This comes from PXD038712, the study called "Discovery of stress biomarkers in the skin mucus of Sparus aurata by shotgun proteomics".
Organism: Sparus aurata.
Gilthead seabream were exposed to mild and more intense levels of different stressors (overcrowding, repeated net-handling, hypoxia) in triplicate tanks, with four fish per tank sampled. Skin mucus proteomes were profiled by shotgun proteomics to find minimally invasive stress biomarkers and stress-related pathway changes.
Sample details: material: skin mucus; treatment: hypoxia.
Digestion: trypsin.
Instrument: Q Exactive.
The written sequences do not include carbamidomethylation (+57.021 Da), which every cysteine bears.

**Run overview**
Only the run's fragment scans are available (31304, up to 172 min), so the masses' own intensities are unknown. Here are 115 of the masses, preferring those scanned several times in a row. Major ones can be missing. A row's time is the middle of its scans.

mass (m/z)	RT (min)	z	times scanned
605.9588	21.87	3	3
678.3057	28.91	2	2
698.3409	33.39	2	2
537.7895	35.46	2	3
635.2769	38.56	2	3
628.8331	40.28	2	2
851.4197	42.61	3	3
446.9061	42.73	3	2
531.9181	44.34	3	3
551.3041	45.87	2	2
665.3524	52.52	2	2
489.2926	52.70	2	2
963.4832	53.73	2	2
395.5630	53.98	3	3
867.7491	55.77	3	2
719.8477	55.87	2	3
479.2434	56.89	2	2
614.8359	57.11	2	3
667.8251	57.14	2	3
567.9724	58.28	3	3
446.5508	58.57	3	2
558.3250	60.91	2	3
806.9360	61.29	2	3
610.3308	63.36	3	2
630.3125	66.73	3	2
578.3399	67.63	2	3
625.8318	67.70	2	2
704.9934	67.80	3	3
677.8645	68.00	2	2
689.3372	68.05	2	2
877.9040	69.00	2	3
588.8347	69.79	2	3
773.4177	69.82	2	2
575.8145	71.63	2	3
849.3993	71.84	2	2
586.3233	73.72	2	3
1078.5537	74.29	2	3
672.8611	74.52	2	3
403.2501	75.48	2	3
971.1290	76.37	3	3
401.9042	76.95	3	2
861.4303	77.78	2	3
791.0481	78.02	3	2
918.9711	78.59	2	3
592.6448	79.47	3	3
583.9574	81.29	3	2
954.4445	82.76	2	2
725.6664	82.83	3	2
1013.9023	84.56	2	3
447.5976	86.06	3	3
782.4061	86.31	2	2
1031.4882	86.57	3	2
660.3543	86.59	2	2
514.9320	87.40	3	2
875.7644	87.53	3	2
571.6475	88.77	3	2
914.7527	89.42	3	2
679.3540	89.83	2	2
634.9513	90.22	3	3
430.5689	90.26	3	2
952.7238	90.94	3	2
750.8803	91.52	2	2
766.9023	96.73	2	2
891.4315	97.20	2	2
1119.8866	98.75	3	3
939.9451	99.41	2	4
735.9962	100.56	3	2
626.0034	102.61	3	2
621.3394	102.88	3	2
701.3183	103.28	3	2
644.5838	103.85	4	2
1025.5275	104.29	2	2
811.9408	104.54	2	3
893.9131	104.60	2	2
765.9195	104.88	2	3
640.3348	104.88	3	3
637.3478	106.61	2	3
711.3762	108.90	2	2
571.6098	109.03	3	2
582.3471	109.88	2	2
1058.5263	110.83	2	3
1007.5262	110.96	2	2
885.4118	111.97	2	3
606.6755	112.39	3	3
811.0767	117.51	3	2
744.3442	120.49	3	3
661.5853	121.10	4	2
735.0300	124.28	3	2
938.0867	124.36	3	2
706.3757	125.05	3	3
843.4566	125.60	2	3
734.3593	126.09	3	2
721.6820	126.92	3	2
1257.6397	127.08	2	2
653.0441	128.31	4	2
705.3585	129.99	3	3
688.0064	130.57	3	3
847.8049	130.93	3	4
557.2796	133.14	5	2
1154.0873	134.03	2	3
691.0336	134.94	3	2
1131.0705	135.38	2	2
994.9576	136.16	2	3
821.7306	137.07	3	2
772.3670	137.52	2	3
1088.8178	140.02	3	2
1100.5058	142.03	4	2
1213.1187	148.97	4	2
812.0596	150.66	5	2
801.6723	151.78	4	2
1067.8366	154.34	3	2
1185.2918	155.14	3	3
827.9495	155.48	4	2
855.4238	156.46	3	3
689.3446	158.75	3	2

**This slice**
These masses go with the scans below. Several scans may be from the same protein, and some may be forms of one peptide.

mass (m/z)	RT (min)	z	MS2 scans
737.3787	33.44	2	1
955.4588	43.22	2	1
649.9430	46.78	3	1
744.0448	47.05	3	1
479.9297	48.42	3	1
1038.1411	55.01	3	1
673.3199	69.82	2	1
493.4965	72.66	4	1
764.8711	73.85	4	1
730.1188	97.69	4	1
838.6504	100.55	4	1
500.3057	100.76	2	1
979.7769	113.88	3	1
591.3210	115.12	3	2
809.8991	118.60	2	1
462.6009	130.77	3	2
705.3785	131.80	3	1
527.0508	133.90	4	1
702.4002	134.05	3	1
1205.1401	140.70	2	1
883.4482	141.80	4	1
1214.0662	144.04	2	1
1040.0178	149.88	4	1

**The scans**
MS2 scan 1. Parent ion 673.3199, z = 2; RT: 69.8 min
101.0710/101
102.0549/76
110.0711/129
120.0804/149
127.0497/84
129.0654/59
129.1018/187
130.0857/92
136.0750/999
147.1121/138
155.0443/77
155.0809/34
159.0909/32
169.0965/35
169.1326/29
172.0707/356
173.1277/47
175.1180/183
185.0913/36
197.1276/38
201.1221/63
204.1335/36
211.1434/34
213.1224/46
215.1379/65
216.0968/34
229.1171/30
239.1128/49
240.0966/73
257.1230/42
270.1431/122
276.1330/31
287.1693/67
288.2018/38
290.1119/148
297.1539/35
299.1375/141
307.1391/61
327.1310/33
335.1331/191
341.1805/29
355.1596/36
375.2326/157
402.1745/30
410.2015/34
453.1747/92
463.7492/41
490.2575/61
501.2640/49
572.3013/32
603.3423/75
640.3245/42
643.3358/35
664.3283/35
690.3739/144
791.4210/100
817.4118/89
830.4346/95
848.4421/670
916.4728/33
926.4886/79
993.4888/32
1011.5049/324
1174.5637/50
Candidates, best first:
  GNYYGTSLDSIR - 99%
Marked peaks:
136.0750: imm Y
155.0443: b2-NH3
172.0707: b2
173.1277: int. SL-CO
175.1180: y1
201.1221: int. SL
229.1171: int. LD
288.2018: y2
299.1375: int. YY-CO
307.1391: a3
327.1310: int. YY
335.1331: b3
375.2326: y3
490.2575: y4
603.3423: y5
690.3739: y6
791.4210: y7
830.4346: y8-H2O
848.4421: y8
993.4888: y9-H2O
1011.5049: y9
1174.5637: y10

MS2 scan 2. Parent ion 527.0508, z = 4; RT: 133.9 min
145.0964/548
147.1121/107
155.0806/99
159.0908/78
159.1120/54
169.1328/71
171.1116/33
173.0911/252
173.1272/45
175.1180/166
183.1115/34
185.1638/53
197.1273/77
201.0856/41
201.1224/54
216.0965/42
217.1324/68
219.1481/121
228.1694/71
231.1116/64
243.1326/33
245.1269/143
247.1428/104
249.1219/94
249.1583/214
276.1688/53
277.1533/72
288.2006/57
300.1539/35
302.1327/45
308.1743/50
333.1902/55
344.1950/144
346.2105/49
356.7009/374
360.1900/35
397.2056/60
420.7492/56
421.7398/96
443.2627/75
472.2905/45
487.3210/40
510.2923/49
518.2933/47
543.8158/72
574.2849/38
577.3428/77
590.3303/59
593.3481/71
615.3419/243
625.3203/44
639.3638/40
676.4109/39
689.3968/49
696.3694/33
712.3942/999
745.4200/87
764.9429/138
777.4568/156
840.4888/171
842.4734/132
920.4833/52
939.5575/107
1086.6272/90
Candidates, best first:
  TAEFKPFVVFVKPPTIER - 99%
Marked peaks:
145.0964: a2
155.0806: b2-H2O
173.0911: b2
175.1180: y1
201.0856: int. AE
217.1324: int. PF-CO
219.1481: int. FV-CO
228.1694: int. VK
243.1326: int. IE
245.1269: int. PF
247.1428: int. FV
276.1688: int. FK
302.1327: b3
308.1743: y5 2+
344.1950: int. PFV
346.2105: int. FVV
356.7009: y6 2+
420.7492: y7 2+
443.2627: int. PFVV
472.2905: int. KPFV
518.2933: y4
543.8158: y9 2+
590.3303: int. PFVVF
593.3481: y10 2+
615.3419: y5
689.3968: int. PFVVFV
712.3942: y6
764.9429: y13 2+
840.4888: y7
920.4833: b8
939.5575: y8
1086.6272: y9

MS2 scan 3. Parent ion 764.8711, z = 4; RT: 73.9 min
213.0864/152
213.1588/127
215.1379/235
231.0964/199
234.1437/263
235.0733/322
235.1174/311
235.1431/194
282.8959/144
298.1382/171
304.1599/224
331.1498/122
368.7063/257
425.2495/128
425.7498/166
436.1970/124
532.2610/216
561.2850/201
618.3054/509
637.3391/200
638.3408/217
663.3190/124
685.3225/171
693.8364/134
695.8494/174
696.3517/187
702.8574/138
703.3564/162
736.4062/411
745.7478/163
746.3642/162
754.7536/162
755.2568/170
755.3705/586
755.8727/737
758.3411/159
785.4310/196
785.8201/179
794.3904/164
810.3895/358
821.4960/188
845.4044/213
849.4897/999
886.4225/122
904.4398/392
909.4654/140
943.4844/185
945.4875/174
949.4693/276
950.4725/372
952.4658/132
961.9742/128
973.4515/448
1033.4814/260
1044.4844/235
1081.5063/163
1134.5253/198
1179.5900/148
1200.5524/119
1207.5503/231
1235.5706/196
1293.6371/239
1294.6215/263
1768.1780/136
Candidates, best first:
  LRHTEVLPAEEESESLTTEGTQGPTESK with an M+1 precursor - 90%
Marked peaks:
234.1437: y2
298.1382: int. PAE
368.7063: b6 2+
425.2495: b7 2+
425.7498: b7 2+ 13C
561.2850: y5
618.3054: y6
637.3391: b5
638.3408: b11 2+
702.8574: b12 2+
703.3564: b12 2+ 13C
736.4062: b6
746.3642: y7
821.4960: a7
845.4044: b15-H2O 2+
849.4897: b7
886.4225: y9-H2O
904.4398: y9
952.4658: b17-H2O 2+
1033.4814: y10
1134.5253: y11
1235.5706: y12

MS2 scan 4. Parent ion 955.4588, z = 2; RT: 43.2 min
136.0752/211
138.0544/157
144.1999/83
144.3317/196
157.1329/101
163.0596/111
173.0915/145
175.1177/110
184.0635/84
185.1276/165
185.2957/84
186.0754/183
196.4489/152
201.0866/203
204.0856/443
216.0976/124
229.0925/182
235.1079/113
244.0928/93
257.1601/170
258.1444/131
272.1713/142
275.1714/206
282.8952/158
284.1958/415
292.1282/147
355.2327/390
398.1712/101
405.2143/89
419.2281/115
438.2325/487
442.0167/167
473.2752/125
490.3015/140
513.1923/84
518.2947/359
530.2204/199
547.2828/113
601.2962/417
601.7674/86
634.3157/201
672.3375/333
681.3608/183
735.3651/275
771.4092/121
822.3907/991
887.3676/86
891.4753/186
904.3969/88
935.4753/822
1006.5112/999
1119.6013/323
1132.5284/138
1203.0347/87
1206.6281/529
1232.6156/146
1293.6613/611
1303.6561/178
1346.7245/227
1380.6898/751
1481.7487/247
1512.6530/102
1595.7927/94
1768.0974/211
Candidates, best first:
  AENNTSSSLALSTSTSSPR - 99%
Marked peaks:
157.1329: int. LA-CO
173.0915: a2
175.1177: y1
185.1276: int. LA
201.0866: b2
216.0976: int. NT
229.0925: int. NN
244.0928: int. EN
272.1713: y2
513.1923: b5-NH3
530.2204: b5
547.2828: y5
634.3157: y6
735.3651: y7
822.3907: y8
887.3676: b9-NH3
904.3969: b9
935.4753: y9
1006.5112: y10
1119.6013: y11
1206.6281: y12
1293.6613: y13
1380.6898: y14
1481.7487: y15
1595.7927: y16

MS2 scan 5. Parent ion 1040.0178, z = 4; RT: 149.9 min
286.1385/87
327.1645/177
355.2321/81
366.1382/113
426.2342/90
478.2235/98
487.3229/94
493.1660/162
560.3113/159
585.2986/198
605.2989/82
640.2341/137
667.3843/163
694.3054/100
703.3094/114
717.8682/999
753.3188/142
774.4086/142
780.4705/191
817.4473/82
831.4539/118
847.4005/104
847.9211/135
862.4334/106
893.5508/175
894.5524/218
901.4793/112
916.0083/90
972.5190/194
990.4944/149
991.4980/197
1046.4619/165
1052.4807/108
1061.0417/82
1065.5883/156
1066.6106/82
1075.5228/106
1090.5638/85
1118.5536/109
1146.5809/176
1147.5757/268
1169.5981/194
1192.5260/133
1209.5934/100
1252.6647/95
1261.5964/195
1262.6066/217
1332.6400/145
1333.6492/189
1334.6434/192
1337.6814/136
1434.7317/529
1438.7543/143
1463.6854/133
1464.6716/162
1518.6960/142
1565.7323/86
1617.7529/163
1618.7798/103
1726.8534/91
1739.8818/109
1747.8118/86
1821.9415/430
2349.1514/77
Candidates, best first:
  QREQEARDPVIGQLQQMIDGFQSSSDQLANNITANVR - 60%
Marked peaks:
560.3113: y5
605.2989: b10 2+
901.4793: y8
972.5190: y9
1061.0417: b18 2+
1075.5228: y20 2+
1118.5536: b19 2+
1209.5934: b10
1463.6854: b26-H2O 2+

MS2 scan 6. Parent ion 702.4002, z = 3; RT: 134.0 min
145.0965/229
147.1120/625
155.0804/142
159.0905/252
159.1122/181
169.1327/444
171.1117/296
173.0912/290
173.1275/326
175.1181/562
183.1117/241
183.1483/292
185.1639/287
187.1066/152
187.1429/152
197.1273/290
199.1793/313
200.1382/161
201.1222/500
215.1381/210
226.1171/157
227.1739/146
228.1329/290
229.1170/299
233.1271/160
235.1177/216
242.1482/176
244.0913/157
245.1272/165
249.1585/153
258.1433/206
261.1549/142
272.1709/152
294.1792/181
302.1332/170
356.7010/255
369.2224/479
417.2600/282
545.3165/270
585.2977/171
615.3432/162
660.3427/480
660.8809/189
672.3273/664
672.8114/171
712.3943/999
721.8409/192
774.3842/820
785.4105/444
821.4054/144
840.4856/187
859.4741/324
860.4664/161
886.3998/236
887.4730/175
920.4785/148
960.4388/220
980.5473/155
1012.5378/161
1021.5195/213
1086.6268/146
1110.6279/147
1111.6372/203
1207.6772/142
The same neutral mass as scan 2, at another charge and at about the same time. Recurring here: that scan's b3, b8, y1, y5, y6, y6 2+, y7 and y9.
Candidates, best first:
  TAEFKPFVVFVKPPTIER - 99%
Marked peaks:
145.0965: a2
155.0804: b2-H2O
173.0912: b2
175.1181: y1
302.1332: b3
356.7010: y6 2+
615.3432: y5
712.3943: y6
840.4856: y7
920.4785: b8
1086.6268: y9

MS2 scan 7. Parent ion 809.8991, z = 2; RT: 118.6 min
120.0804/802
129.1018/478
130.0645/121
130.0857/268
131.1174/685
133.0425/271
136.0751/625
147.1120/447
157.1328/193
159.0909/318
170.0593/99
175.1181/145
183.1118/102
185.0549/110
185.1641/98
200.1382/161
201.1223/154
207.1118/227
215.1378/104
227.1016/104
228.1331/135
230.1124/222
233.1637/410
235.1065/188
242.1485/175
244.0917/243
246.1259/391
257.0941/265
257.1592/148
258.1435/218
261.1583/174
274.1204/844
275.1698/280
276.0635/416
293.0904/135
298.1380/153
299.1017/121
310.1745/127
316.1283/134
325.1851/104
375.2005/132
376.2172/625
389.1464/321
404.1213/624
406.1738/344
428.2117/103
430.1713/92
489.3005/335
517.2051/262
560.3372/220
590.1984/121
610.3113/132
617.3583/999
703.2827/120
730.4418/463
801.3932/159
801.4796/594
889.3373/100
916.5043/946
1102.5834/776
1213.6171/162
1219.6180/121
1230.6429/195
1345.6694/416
Candidates, best first:
  ICDQWDALGALTQK - 99%
Marked peaks:
129.1018: y1-H2O
130.0857: y1-NH3
133.0425: imm C(cam)
147.1120: y1
159.0909: imm W
215.1378: int. LT
230.1124: int. TQ
242.1485: int. ALG
244.0917: int. DQ
246.1259: a2
257.1592: y2-H2O
258.1435: y2-NH3
274.1204: b2
275.1698: y2
276.0635: int. CD
376.2172: y3
389.1464: b3
404.1213: int. CDQ
430.1713: int. DQW
489.3005: y4
517.2051: b4
560.3372: y5
590.1984: int. CDQW
617.3583: y6
703.2827: b5
730.4418: y7
801.4796: y8
916.5043: y9
1102.5834: y10
1213.6171: y11-NH3
1230.6429: y11
1345.6694: y12

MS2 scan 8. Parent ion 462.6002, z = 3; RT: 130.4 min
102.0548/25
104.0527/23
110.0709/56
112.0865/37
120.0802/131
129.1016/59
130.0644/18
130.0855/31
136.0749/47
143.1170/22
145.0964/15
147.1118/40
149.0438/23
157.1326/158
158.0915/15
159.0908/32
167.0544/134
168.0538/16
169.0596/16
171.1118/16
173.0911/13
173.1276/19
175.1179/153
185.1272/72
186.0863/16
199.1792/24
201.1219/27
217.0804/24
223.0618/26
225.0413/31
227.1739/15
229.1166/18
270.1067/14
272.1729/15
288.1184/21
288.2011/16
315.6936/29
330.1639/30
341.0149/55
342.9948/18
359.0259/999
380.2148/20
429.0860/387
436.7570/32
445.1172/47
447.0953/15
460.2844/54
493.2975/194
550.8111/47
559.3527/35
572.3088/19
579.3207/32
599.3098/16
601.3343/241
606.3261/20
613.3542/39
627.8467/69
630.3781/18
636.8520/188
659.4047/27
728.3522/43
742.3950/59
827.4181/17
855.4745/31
Candidates, best first:
  LATDLLEWIRR - 95%
Marked peaks:
102.0548: imm E
112.0865: imm R-NH3
157.1326: a2
158.0915: y1-NH3
159.0908: imm W
175.1179: y1
185.1272: b2
270.1067: int. ATD-H2O
288.1184: int. ATD
315.6936: y4 2+
330.1639: int. TDL
380.2148: y5 2+
436.7570: y6 2+
493.2975: y7 2+
550.8111: y8 2+
601.3343: y9 2+
613.3542: y4-NH3
627.8467: y10-H2O 2+
630.3781: y4
636.8520: y10 2+
742.3950: y5-NH3
855.4745: y6-NH3

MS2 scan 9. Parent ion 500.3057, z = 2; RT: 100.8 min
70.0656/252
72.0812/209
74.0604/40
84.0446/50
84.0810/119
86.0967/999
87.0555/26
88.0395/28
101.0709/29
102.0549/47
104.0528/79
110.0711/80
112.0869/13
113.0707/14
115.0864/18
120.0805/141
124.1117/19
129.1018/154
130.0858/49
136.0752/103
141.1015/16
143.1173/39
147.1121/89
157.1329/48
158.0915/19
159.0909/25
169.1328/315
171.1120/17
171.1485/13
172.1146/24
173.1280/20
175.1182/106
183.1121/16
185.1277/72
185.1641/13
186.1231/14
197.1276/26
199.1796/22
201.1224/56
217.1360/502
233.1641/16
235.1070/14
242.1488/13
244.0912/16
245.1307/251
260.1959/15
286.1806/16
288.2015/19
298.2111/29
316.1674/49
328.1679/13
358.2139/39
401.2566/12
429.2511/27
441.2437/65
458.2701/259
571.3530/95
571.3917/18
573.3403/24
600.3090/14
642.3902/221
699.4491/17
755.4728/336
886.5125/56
Candidates, best first:
  IMLALPSVR - 99%
Marked peaks:
70.0656: imm P
72.0812: imm V
86.0967: imm L/I
104.0528: imm M
112.0869: imm R-NH3
157.1329: int. LA-CO
158.0915: y1-NH3
175.1182: y1
185.1277: int. LA
217.1360: a2
245.1307: b2
286.1806: y5 2+
298.2111: int. LAL
316.1674: int. MLA
358.2139: b3
401.2566: a4
429.2511: b4
441.2437: y4-NH3
458.2701: y4
571.3530: y5
642.3902: y6
755.4728: y7
886.5125: y8

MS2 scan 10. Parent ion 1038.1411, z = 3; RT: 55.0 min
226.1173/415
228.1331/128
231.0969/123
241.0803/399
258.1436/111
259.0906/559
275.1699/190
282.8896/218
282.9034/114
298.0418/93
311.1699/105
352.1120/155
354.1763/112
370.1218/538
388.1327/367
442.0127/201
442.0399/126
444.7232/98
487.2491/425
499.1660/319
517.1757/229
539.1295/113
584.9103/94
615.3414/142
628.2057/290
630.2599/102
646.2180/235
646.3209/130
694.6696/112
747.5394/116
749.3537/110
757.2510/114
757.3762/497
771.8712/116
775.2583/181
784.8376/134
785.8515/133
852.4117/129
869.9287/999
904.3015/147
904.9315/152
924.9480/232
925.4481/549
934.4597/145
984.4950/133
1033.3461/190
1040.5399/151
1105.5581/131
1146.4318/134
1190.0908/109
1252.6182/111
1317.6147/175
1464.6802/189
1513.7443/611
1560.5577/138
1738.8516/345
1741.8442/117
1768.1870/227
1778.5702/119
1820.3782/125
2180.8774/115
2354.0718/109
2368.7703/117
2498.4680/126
Candidates, best first:
  EEEEEEEEIVQPQPVNETQTEKPDQK with an M+1 precursor - 90%
Marked peaks:
226.1173: int. QP
228.1331: int. VQ
231.0969: a2
241.0803: b2-H2O
258.1436: y2-NH3
259.0906: b2
275.1699: y2
311.1699: int. PVN
354.1763: int. QPQ
370.1218: b3-H2O
388.1327: b3
487.2491: y4
499.1660: b4-H2O
517.1757: b4
615.3414: y5
628.2057: b5-H2O
646.2180: b5
757.2510: b6-H2O
757.3762: y13 2+
775.2583: b6
869.9287: y15 2+
904.3015: b7
924.9480: y16-H2O 2+
925.4481: y16-NH3 2+
1033.3461: b8
1146.4318: b9
1317.6147: y11
1513.7443: y13
1738.8516: y15

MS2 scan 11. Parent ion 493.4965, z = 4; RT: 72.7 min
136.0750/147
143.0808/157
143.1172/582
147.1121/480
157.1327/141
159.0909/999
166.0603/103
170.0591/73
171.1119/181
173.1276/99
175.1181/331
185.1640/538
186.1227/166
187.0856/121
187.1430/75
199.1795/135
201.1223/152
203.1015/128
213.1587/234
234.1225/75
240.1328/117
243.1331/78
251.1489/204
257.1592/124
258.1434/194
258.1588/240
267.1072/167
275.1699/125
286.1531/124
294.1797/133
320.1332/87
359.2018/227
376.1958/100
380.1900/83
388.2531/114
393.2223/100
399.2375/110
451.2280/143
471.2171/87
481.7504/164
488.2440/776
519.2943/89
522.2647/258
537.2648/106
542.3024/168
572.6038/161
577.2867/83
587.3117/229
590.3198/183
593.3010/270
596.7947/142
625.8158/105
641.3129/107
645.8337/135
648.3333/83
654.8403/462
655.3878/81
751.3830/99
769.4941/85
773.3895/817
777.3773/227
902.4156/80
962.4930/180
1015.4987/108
Candidates, best first:
  AAIHEAWTEGKEEMLQK - 99%
Marked peaks:
143.0808: b2
147.1121: y1
159.0909: imm W
257.1592: y2-H2O
258.1434: y2-NH3
275.1699: y2
380.1900: y6-H2O 2+
388.2531: y3
393.2223: b4
451.2280: int. AIHE
481.7504: y8 2+
519.2943: y4
522.2647: b5
537.2648: y9-H2O 2+
572.6038: y14 3+
593.3010: b6
596.7947: y10 2+
648.3333: y5
777.3773: y6
962.4930: y8
Apparently also in the isolation window: LVWVPSER (2+), giving y1 175.1181, b2 213.1587, b3 399.2375, y4 488.2440, y5 587.3117, y6 773.3895

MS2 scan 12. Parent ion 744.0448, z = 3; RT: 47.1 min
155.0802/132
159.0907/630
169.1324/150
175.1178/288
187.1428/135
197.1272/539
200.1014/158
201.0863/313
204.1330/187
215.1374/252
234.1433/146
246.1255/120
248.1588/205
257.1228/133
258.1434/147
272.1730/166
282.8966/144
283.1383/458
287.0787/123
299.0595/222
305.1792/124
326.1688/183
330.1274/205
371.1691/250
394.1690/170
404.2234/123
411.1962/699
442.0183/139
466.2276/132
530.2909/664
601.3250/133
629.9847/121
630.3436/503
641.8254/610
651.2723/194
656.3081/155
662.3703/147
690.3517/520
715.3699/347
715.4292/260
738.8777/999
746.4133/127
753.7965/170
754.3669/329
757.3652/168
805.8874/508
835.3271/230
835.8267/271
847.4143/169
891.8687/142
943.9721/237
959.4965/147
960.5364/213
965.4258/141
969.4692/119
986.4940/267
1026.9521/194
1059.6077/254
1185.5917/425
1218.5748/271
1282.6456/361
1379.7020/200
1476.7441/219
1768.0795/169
Candidates, best first:
  LTEPGQQPPPPESEIPKEEK - 90%
Marked peaks:
187.1428: a2
197.1272: b2-H2O
215.1374: b2
258.1434: y2-H2O
283.1383: int. PGQ
326.1688: b3-H2O
411.1962: int. PGQQ
630.3436: y5
641.8254: y11 2+
690.3517: y12 2+
738.8777: y13 2+
754.3669: b7
943.9721: y17 2+
959.4965: y8
969.4692: b18-NH3 2+
1185.5917: y10
1282.6456: y11
1379.7020: y12
1476.7441: y13
Apparently also in the isolation window: AAGSCLYDECHSLNGCETGK (3+), giving b3 200.1014, y2 204.1330, y3 305.1792, y6 651.2723, y9 965.4258

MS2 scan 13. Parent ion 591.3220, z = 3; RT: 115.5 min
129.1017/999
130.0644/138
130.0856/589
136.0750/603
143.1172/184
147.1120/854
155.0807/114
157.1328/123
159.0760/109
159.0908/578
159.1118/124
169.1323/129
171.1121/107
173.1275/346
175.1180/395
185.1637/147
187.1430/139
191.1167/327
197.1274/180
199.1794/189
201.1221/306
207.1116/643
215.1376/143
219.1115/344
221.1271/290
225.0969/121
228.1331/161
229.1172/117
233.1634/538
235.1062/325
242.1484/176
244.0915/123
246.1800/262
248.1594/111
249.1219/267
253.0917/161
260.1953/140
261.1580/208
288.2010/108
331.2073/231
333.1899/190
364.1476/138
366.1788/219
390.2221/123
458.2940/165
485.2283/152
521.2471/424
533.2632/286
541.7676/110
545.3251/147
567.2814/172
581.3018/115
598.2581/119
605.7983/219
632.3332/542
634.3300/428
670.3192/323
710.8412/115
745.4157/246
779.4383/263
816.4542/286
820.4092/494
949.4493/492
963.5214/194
Candidates, best first:
  LFTFLQQDPHSPLTK - 90%
Marked peaks:
129.1017: y1-H2O
130.0856: y1-NH3
147.1120: y1
233.1634: a2
248.1594: y2
261.1580: b2
390.2221: y7 2+
458.2940: y4
545.3251: y5
567.2814: y10-NH3 2+
605.7983: b10-NH3 2+
632.3332: y11 2+
779.4383: y7
Apparently also in the isolation window: SFEWLSQMR (2+), giving y1 175.1180, b2 235.1062, b3 364.1476, y4 521.2471, y5 634.3300, y6 820.4092, y7 949.4493

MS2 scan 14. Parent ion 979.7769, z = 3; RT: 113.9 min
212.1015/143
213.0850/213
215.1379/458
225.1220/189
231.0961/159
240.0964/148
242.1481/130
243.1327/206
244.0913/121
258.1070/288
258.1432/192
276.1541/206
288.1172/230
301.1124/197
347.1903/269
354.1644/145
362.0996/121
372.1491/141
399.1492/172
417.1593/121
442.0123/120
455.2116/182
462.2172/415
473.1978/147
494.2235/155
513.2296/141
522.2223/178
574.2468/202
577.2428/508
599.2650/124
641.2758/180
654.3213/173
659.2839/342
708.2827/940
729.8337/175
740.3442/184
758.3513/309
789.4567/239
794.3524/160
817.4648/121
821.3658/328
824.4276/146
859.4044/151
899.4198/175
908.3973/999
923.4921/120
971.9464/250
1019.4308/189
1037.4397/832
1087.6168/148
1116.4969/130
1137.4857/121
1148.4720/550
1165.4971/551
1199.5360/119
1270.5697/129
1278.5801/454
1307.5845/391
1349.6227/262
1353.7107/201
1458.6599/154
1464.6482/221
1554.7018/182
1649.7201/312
Candidates, best first:
  EIETGEVTEQTAGQDALQESIMDDAEK - 99%
Marked peaks:
213.0850: int. ET-H2O
215.1379: a2
225.1220: b2-H2O
231.0961: int. ET
240.0964: int. EQ-H2O
242.1481: int. LQ
243.1327: b2
244.0913: int. QD
258.1070: int. EQ
258.1432: y2-H2O
276.1541: y2
288.1172: int. ETG
301.1124: int. GQD
347.1903: y3
354.1644: b3-H2O
362.0996: int. MDD
372.1491: int. AGQD
417.1593: int. ETGE
455.2116: b4-H2O
462.2172: y4
574.2468: y10-H2O 2+
577.2428: y5
641.2758: b6-H2O
659.2839: b6
708.2827: y6
740.3442: b7-H2O
758.3513: b7
821.3658: y7
859.4044: b8
908.3973: y8
1019.4308: y9-H2O
1037.4397: y9
1116.4969: b10
1148.4720: y10-NH3
1165.4971: y10
1199.5360: b11-H2O
1270.5697: b12-H2O
1278.5801: y11
1349.6227: y12
1464.6482: y13
1649.7201: y15

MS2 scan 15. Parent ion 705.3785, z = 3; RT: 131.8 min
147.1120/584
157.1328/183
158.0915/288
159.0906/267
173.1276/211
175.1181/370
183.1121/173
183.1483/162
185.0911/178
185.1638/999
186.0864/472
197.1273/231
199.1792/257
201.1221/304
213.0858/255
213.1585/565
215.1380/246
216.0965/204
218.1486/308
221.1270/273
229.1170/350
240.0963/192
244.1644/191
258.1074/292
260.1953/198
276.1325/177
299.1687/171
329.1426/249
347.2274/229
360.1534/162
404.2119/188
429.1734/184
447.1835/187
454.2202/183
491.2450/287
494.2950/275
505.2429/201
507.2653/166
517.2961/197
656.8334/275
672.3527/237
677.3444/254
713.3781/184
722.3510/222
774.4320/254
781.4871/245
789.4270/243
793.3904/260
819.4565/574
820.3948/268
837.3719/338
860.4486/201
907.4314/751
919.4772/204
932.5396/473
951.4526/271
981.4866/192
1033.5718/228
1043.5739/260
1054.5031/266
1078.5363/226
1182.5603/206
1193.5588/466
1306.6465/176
Candidates, best first:
  ANALHATNNFQIIPDFSLK - 90%
Marked peaks:
147.1120: y1
158.0915: a2
186.0864: b2
240.0963: b3-NH3
260.1953: y2
299.1687: int. NAL
347.2274: y3
360.1534: int. PDF
447.1835: int. PDFS
454.2202: b9 2+
494.2950: y4
507.2653: b5
793.3904: b8
819.4565: y7
907.4314: b9
932.5396: y8
1043.5739: y9-NH3
1054.5031: b10
1182.5603: b11

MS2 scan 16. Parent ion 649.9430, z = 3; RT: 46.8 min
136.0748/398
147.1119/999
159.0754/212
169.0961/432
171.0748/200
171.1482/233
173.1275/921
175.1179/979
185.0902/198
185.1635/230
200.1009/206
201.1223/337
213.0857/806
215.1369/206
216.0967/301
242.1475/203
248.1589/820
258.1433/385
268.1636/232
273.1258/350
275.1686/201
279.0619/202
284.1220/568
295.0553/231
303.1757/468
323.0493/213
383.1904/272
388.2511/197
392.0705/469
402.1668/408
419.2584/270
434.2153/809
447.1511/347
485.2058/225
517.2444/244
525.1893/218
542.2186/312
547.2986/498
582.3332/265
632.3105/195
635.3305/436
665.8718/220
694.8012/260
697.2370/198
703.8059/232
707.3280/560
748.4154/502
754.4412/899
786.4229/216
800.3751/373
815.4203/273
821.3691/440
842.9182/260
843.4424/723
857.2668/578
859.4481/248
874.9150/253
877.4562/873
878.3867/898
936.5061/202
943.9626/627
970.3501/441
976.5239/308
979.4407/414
Candidates, best first:
  GSNPDAPDTNTGNCLMQR - 90%
Marked peaks:
175.1179: y1
284.1220: int. PDA
303.1757: y2
434.2153: y3
525.1893: b6-NH3
542.2186: b6
547.2986: y4
694.8012: y12-H2O 2+
703.8059: y12 2+
707.3280: y5
821.3691: y6
878.3867: y7
979.4407: y8
Apparently also in the isolation window: EEHGDECLVELTDSGKK (3+), giving y1 147.1119, y4 419.2584, y6 635.3305, b6 697.2370, y7 748.4154, b7 857.2668, y8 877.4562, b8 970.3501, y9 976.5239

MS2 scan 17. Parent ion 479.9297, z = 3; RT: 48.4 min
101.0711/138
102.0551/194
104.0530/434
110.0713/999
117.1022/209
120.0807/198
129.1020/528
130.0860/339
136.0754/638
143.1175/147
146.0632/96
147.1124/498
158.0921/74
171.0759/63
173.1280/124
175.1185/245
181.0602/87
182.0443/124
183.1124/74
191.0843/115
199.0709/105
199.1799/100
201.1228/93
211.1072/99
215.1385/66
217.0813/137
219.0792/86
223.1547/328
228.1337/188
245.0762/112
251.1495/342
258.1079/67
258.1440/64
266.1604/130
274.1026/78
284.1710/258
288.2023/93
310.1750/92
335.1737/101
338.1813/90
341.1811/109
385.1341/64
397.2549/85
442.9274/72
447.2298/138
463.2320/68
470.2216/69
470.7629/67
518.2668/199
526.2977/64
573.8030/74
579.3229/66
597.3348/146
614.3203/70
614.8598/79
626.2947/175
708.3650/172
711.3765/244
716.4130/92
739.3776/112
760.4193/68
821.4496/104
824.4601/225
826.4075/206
Candidates, best first:
  VQESGILNAEIHK - 99%
Marked peaks:
101.0711: imm Q
102.0551: imm E
110.0713: imm H
129.1020: y1-H2O
130.0860: y1-NH3
147.1124: y1
211.1072: b2-NH3
228.1337: b2
258.1440: int. SGI
266.1604: y2-H2O
274.1026: int. ESG
284.1710: y2
397.2549: y3
526.2977: y4
579.3229: y5-H2O
597.3348: y5
711.3765: y6
824.4601: y7

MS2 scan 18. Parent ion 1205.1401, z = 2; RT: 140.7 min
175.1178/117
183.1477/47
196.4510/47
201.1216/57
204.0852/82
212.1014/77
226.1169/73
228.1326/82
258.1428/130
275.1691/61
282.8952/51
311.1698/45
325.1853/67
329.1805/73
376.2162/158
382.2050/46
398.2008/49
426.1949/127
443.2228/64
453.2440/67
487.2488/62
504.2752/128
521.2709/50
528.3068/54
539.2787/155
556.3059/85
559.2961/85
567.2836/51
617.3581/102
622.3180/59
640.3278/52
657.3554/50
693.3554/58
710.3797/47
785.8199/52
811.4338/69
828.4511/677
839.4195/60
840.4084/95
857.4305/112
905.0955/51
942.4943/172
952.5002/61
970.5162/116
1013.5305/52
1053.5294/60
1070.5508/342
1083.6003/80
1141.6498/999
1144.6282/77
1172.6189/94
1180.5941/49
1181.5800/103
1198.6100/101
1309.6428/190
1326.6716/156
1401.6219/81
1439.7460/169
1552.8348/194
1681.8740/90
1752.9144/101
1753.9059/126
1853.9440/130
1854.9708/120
Candidates, best first:
  SGLANLTAELLQQGANPNLQTQK - 99%
Marked peaks:
212.1014: int. NP
228.1326: int. NL
258.1428: b3
275.1691: y2
311.1698: b4-H2O
325.1853: int. PNL
329.1805: b4
376.2162: y3
426.1949: b5-NH3
443.2228: b5
453.2440: int. PNLQ
487.2488: y4-NH3
504.2752: y4
528.3068: a6
539.2787: b6-NH3
556.3059: b6
617.3581: y5
640.3278: b7-NH3
657.3554: b7
710.3797: b8-H2O
828.4511: y7
839.4195: b9-H2O
840.4084: b9-NH3
857.4305: b9
942.4943: y8
952.5002: b10-H2O
970.5162: b10
1013.5305: y9
1053.5294: y10-NH3
1070.5508: y10
1083.6003: b11
1180.5941: y11-H2O
1181.5800: y11-NH3
1198.6100: y11
1309.6428: y12-NH3
1326.6716: y12
1439.7460: y13
1552.8348: y14
1681.8740: y15
1752.9144: y16
1753.9059: y16 13C
1853.9440: y17

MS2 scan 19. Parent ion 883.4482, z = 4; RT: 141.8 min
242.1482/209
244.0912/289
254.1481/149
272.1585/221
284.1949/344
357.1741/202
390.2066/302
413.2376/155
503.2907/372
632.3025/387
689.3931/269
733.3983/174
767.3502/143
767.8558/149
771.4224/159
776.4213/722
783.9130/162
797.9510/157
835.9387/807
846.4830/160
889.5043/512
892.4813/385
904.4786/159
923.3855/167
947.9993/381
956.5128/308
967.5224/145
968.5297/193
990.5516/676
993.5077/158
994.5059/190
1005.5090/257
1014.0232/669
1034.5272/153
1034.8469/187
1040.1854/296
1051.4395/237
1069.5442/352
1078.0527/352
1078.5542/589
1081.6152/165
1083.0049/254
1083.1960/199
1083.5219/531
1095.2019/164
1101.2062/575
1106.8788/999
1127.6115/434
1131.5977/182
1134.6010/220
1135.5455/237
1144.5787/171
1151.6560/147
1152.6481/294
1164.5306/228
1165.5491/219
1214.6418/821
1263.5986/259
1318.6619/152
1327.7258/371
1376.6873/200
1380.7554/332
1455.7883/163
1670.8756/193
Candidates, best first:
  VLAESQNHQQQLQDQLSQQLSHTLSSVLTNR - 90%
Marked peaks:
242.1482: int. QL
244.0912: int. QD
284.1949: b3
357.1741: int. LQD
390.2066: y3
413.2376: b4
503.2907: y4
632.3025: b11 2+
689.3931: y6
776.4213: y7
783.9130: y14-NH3 2+
835.9387: y15 2+
889.5043: y8
892.4813: y16 2+
947.9993: y17-NH3 2+
956.5128: y17 2+
990.5516: y9
1005.5090: y18-NH3 2+
1014.0232: y18 2+
1040.1854: y27 3+
1069.5442: y19-NH3 2+
1078.0527: y19 2+
1078.5542: y19 2+ 13C
1083.1960: y28 3+
1083.5219: y28 3+ 13C
1106.8788: y29 3+
1127.6115: y10
1134.6010: y20 2+
1135.5455: b10
1144.5787: y30 3+
1214.6418: y11
1263.5986: b11
1327.7258: y12
1376.6873: b12
1455.7883: y13
1670.8756: y15

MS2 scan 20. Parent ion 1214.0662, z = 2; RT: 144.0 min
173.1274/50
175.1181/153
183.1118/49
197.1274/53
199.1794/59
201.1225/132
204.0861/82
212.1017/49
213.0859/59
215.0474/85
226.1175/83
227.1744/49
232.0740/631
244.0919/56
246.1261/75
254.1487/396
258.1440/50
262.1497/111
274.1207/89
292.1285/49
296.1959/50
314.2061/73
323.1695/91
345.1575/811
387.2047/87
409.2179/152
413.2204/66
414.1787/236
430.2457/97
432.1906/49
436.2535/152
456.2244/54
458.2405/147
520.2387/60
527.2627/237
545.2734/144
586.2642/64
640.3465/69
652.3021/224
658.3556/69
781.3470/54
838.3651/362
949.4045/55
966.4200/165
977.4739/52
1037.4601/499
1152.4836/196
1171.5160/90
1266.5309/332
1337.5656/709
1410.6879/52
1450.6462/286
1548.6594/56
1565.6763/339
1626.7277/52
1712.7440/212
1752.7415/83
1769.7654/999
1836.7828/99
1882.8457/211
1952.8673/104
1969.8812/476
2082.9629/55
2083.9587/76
Candidates, best first:
  ACLISLGFDIANDAQGENEFSR - 99%
Marked peaks:
173.1274: int. IS-CO
175.1181: y1
183.1118: int. IS-H2O
199.1794: int. LI-CO
201.1225: int. IS
227.1744: int. LI
232.0740: b2
244.0919: int. EN
246.1261: int. CL-CO
258.1440: int. SLG
262.1497: y2
274.1207: int. CL
296.1959: int. LIS-H2O
314.2061: int. LIS
345.1575: b3
387.2047: int. CLI
409.2179: y3
430.2457: a4
458.2405: b4
527.2627: b5-H2O
545.2734: b5
640.3465: b6-H2O
652.3021: y5
658.3556: b6
781.3470: y6
838.3651: y7
949.4045: y8-NH3
966.4200: y8
977.4739: b9
1037.4601: y9
1152.4836: y10
1266.5309: y11
1337.5656: y12
1450.6462: y13
1548.6594: y14-NH3
1565.6763: y14
1712.7440: y15
1752.7415: y16-NH3
1769.7654: y16
1882.8457: y17
1952.8673: y18-NH3
1969.8812: y18
2082.9629: y19
2083.9587: y19 13C

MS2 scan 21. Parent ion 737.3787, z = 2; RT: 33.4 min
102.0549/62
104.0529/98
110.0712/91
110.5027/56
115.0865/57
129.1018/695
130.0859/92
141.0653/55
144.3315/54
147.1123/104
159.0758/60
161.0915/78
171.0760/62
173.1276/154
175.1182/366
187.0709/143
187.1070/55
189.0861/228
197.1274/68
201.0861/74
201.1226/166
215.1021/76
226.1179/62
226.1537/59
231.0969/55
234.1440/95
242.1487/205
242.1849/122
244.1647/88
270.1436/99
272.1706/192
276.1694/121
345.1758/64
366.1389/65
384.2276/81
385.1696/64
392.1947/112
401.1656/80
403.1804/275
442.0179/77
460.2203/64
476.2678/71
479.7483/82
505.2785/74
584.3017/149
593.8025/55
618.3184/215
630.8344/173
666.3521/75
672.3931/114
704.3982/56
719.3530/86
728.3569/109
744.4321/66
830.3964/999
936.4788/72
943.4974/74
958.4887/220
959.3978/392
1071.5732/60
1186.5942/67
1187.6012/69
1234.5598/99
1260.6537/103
Candidates, best first:
  STVDLKPDTQVDR - 99%
Marked peaks:
161.0915: a2
171.0760: b2-H2O
175.1182: y1
189.0861: b2
270.1436: b3-H2O
385.1696: b4-H2O
403.1804: b4
479.7483: y8 2+
593.8025: y10 2+
618.3184: y5
830.3964: y7
958.4887: y8
1071.5732: y9
1186.5942: y10
1187.6012: y10 13C

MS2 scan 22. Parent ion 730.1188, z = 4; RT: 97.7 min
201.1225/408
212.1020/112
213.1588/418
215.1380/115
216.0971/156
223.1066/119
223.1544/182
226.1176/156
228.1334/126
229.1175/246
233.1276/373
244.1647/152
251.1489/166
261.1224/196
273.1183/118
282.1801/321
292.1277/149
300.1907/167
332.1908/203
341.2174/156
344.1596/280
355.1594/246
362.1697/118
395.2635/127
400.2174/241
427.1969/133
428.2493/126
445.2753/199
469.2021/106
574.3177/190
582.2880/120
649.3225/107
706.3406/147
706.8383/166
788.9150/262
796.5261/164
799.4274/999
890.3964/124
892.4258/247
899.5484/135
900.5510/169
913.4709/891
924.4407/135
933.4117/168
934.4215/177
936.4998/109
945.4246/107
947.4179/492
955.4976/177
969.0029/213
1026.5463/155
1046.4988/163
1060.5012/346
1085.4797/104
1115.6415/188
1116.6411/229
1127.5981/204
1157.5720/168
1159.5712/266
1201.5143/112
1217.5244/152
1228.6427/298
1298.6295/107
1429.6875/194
Candidates, best first:
  IVQTYHVNMAGTNPYTTINPQEINAK - 99%
Marked peaks:
201.1225: y2-NH3
212.1020: int. NP
213.1588: b2
215.1380: int. TI
216.0971: int. TN
226.1176: int. PQ
228.1334: int. VQ
233.1276: int. PY-CO
261.1224: int. PY
273.1183: int. GTN
332.1908: y3
341.2174: b3
344.1596: int. PYT-H2O
355.1594: int. PQE
362.1697: int. PYT
400.2174: y7 2+
428.2493: y4-NH3
445.2753: y4
469.2021: int. NPQE
574.3177: y5
582.2880: int. PQEIN
649.3225: b12-H2O 2+
706.3406: b13-H2O 2+
706.8383: b13-NH3 2+
799.4274: y7
913.4709: y8
955.4976: b8
1026.5463: y9
1127.5981: y10
1157.5720: b10
1228.6427: y11
1429.6875: b13

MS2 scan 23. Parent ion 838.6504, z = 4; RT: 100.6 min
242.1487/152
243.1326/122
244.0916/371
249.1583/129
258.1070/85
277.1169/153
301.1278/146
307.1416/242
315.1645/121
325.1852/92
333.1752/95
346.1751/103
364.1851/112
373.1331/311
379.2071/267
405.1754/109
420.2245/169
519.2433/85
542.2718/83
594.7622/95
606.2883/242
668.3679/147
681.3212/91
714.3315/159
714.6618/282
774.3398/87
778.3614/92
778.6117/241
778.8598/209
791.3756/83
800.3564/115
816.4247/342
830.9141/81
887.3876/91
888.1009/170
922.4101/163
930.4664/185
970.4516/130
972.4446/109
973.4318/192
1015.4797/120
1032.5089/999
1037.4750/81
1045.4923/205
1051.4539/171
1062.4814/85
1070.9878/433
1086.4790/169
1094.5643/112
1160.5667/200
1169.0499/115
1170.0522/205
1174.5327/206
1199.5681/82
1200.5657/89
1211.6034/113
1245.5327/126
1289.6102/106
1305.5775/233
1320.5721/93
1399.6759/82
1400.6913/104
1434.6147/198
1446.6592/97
Candidates, best first:
  LQHYEESKPVPVQDNAASLGHEMSEELEGK - 90%
Marked peaks:
242.1487: b2
315.1645: y3-H2O
325.1852: int. PVQ
333.1752: y3
379.2071: b3
542.2718: b4
594.7622: y10 2+
714.3315: y20 3+
714.6618: y20 3+ 13C
774.3398: y7-NH3
778.3614: y28 4+
778.6117: y28 4+ 13C
778.8598: y28 4+ 13C2
791.3756: y7
800.3564: b6
887.3876: b7
922.4101: y8
1015.4797: b8
1037.4750: y28 3+
1045.4923: b19-NH3 2+
1051.4539: y9
1062.4814: y20-NH3 2+
1070.9878: y20 2+
1169.0499: y22 2+
1211.6034: b10
1245.5327: y11

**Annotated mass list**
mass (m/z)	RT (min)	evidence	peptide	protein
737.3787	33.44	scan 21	STVDLKPDTQVDR	Proteoglycan 4-like (A0A671XEP0)
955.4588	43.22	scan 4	AENNTSSSLALSTSTSSPR	EDC4
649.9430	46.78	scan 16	GSNPDAPDTNTGNCLMQR	ANKFY1
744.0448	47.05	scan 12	LTEPGQQPPPPESEIPKEEK	LMAN1
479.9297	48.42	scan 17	VQESGILNAEIHK	Proteoglycan 4-like (A0A671XEP0)
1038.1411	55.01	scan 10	EEEEEEEEIVQPQPVNETQTEKPDQK with an M+1 precursor	DYNC1I2
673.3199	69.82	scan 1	GNYYGTSLDSIR	MPP7
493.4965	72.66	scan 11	AAIHEAWTEGKEEMLQK	ACTN1
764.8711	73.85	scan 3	LRHTEVLPAEEESESLTTEGTQGPTESK with an M+1 precursor	EDC4
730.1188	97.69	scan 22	IVQTYHVNMAGTNPYTTINPQEINAK	ACTN1
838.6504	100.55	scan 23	LQHYEESKPVPVQDNAASLGHEMSEELEGK	MPP7
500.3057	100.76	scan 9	IMLALPSVR	ppp1r7
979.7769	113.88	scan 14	EIETGEVTEQTAGQDALQESIMDDAEK	Proteoglycan 4-like (A0A671XEP0)
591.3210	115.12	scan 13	LFTFLQQDPHSPLTK	EDC4
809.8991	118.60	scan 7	ICDQWDALGALTQK	ACTN1
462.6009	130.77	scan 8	LATDLLEWIRR	ACTN1
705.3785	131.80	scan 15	ANALHATNNFQIIPDFSLK	ANKFY1
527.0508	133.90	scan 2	TAEFKPFVVFVKPPTIER	MPP7
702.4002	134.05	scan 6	TAEFKPFVVFVKPPTIER	MPP7
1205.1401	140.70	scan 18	SGLANLTAELLQQGANPNLQTQK	ANKFY1
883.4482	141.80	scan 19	VLAESQNHQQQLQDQLSQQLSHTLSSVLTNR	EDC4
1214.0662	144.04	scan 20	ACLISLGFDIANDAQGENEFSR	a variant or close relative of ACTN1
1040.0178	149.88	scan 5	QREQEARDPVIGQLQQMIDGFQSSSDQLANNITANVR (uncertain)	EDC4, if the peptide is right

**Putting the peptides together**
- Scans 1, 2, 6 and 23: 3 peptides of MAGUK p55 scaffold protein 7a (MPP7, A0A671YN75). These scans cover residues 57-86, 481-492 and 515-532 of its 615 residues.
- Scans 3, 4, 13 and 19: 4 peptides of Enhancer of mRNA-decapping protein 4 (EDC4, A0A671V9L7). These scans cover residues 474-501, 645-663, 1003-1033 and 1364-1378 of its 1393 residues. Scan 5 may belong here too.
- Scans 7, 8, 11, 20 and 22: 5 peptides of Actinin, alpha 1 (ACTN1, A0A671YEA6) or of its close relatives.
- Scans 14, 17 and 21: 3 peptides of Proteoglycan 4-like (LOC115566136, A0A671XEP0). These scans cover residues 710-722, 834-846 and 1675-1701 of its 1717 residues.
- Scans 15, 16 and 18: 3 peptides of Ankyrin repeat and FYVE domain containing 1 (ANKFY1, A0A671U098). These scans cover residues 454-471, 508-530 and 565-583 of its 1167 residues.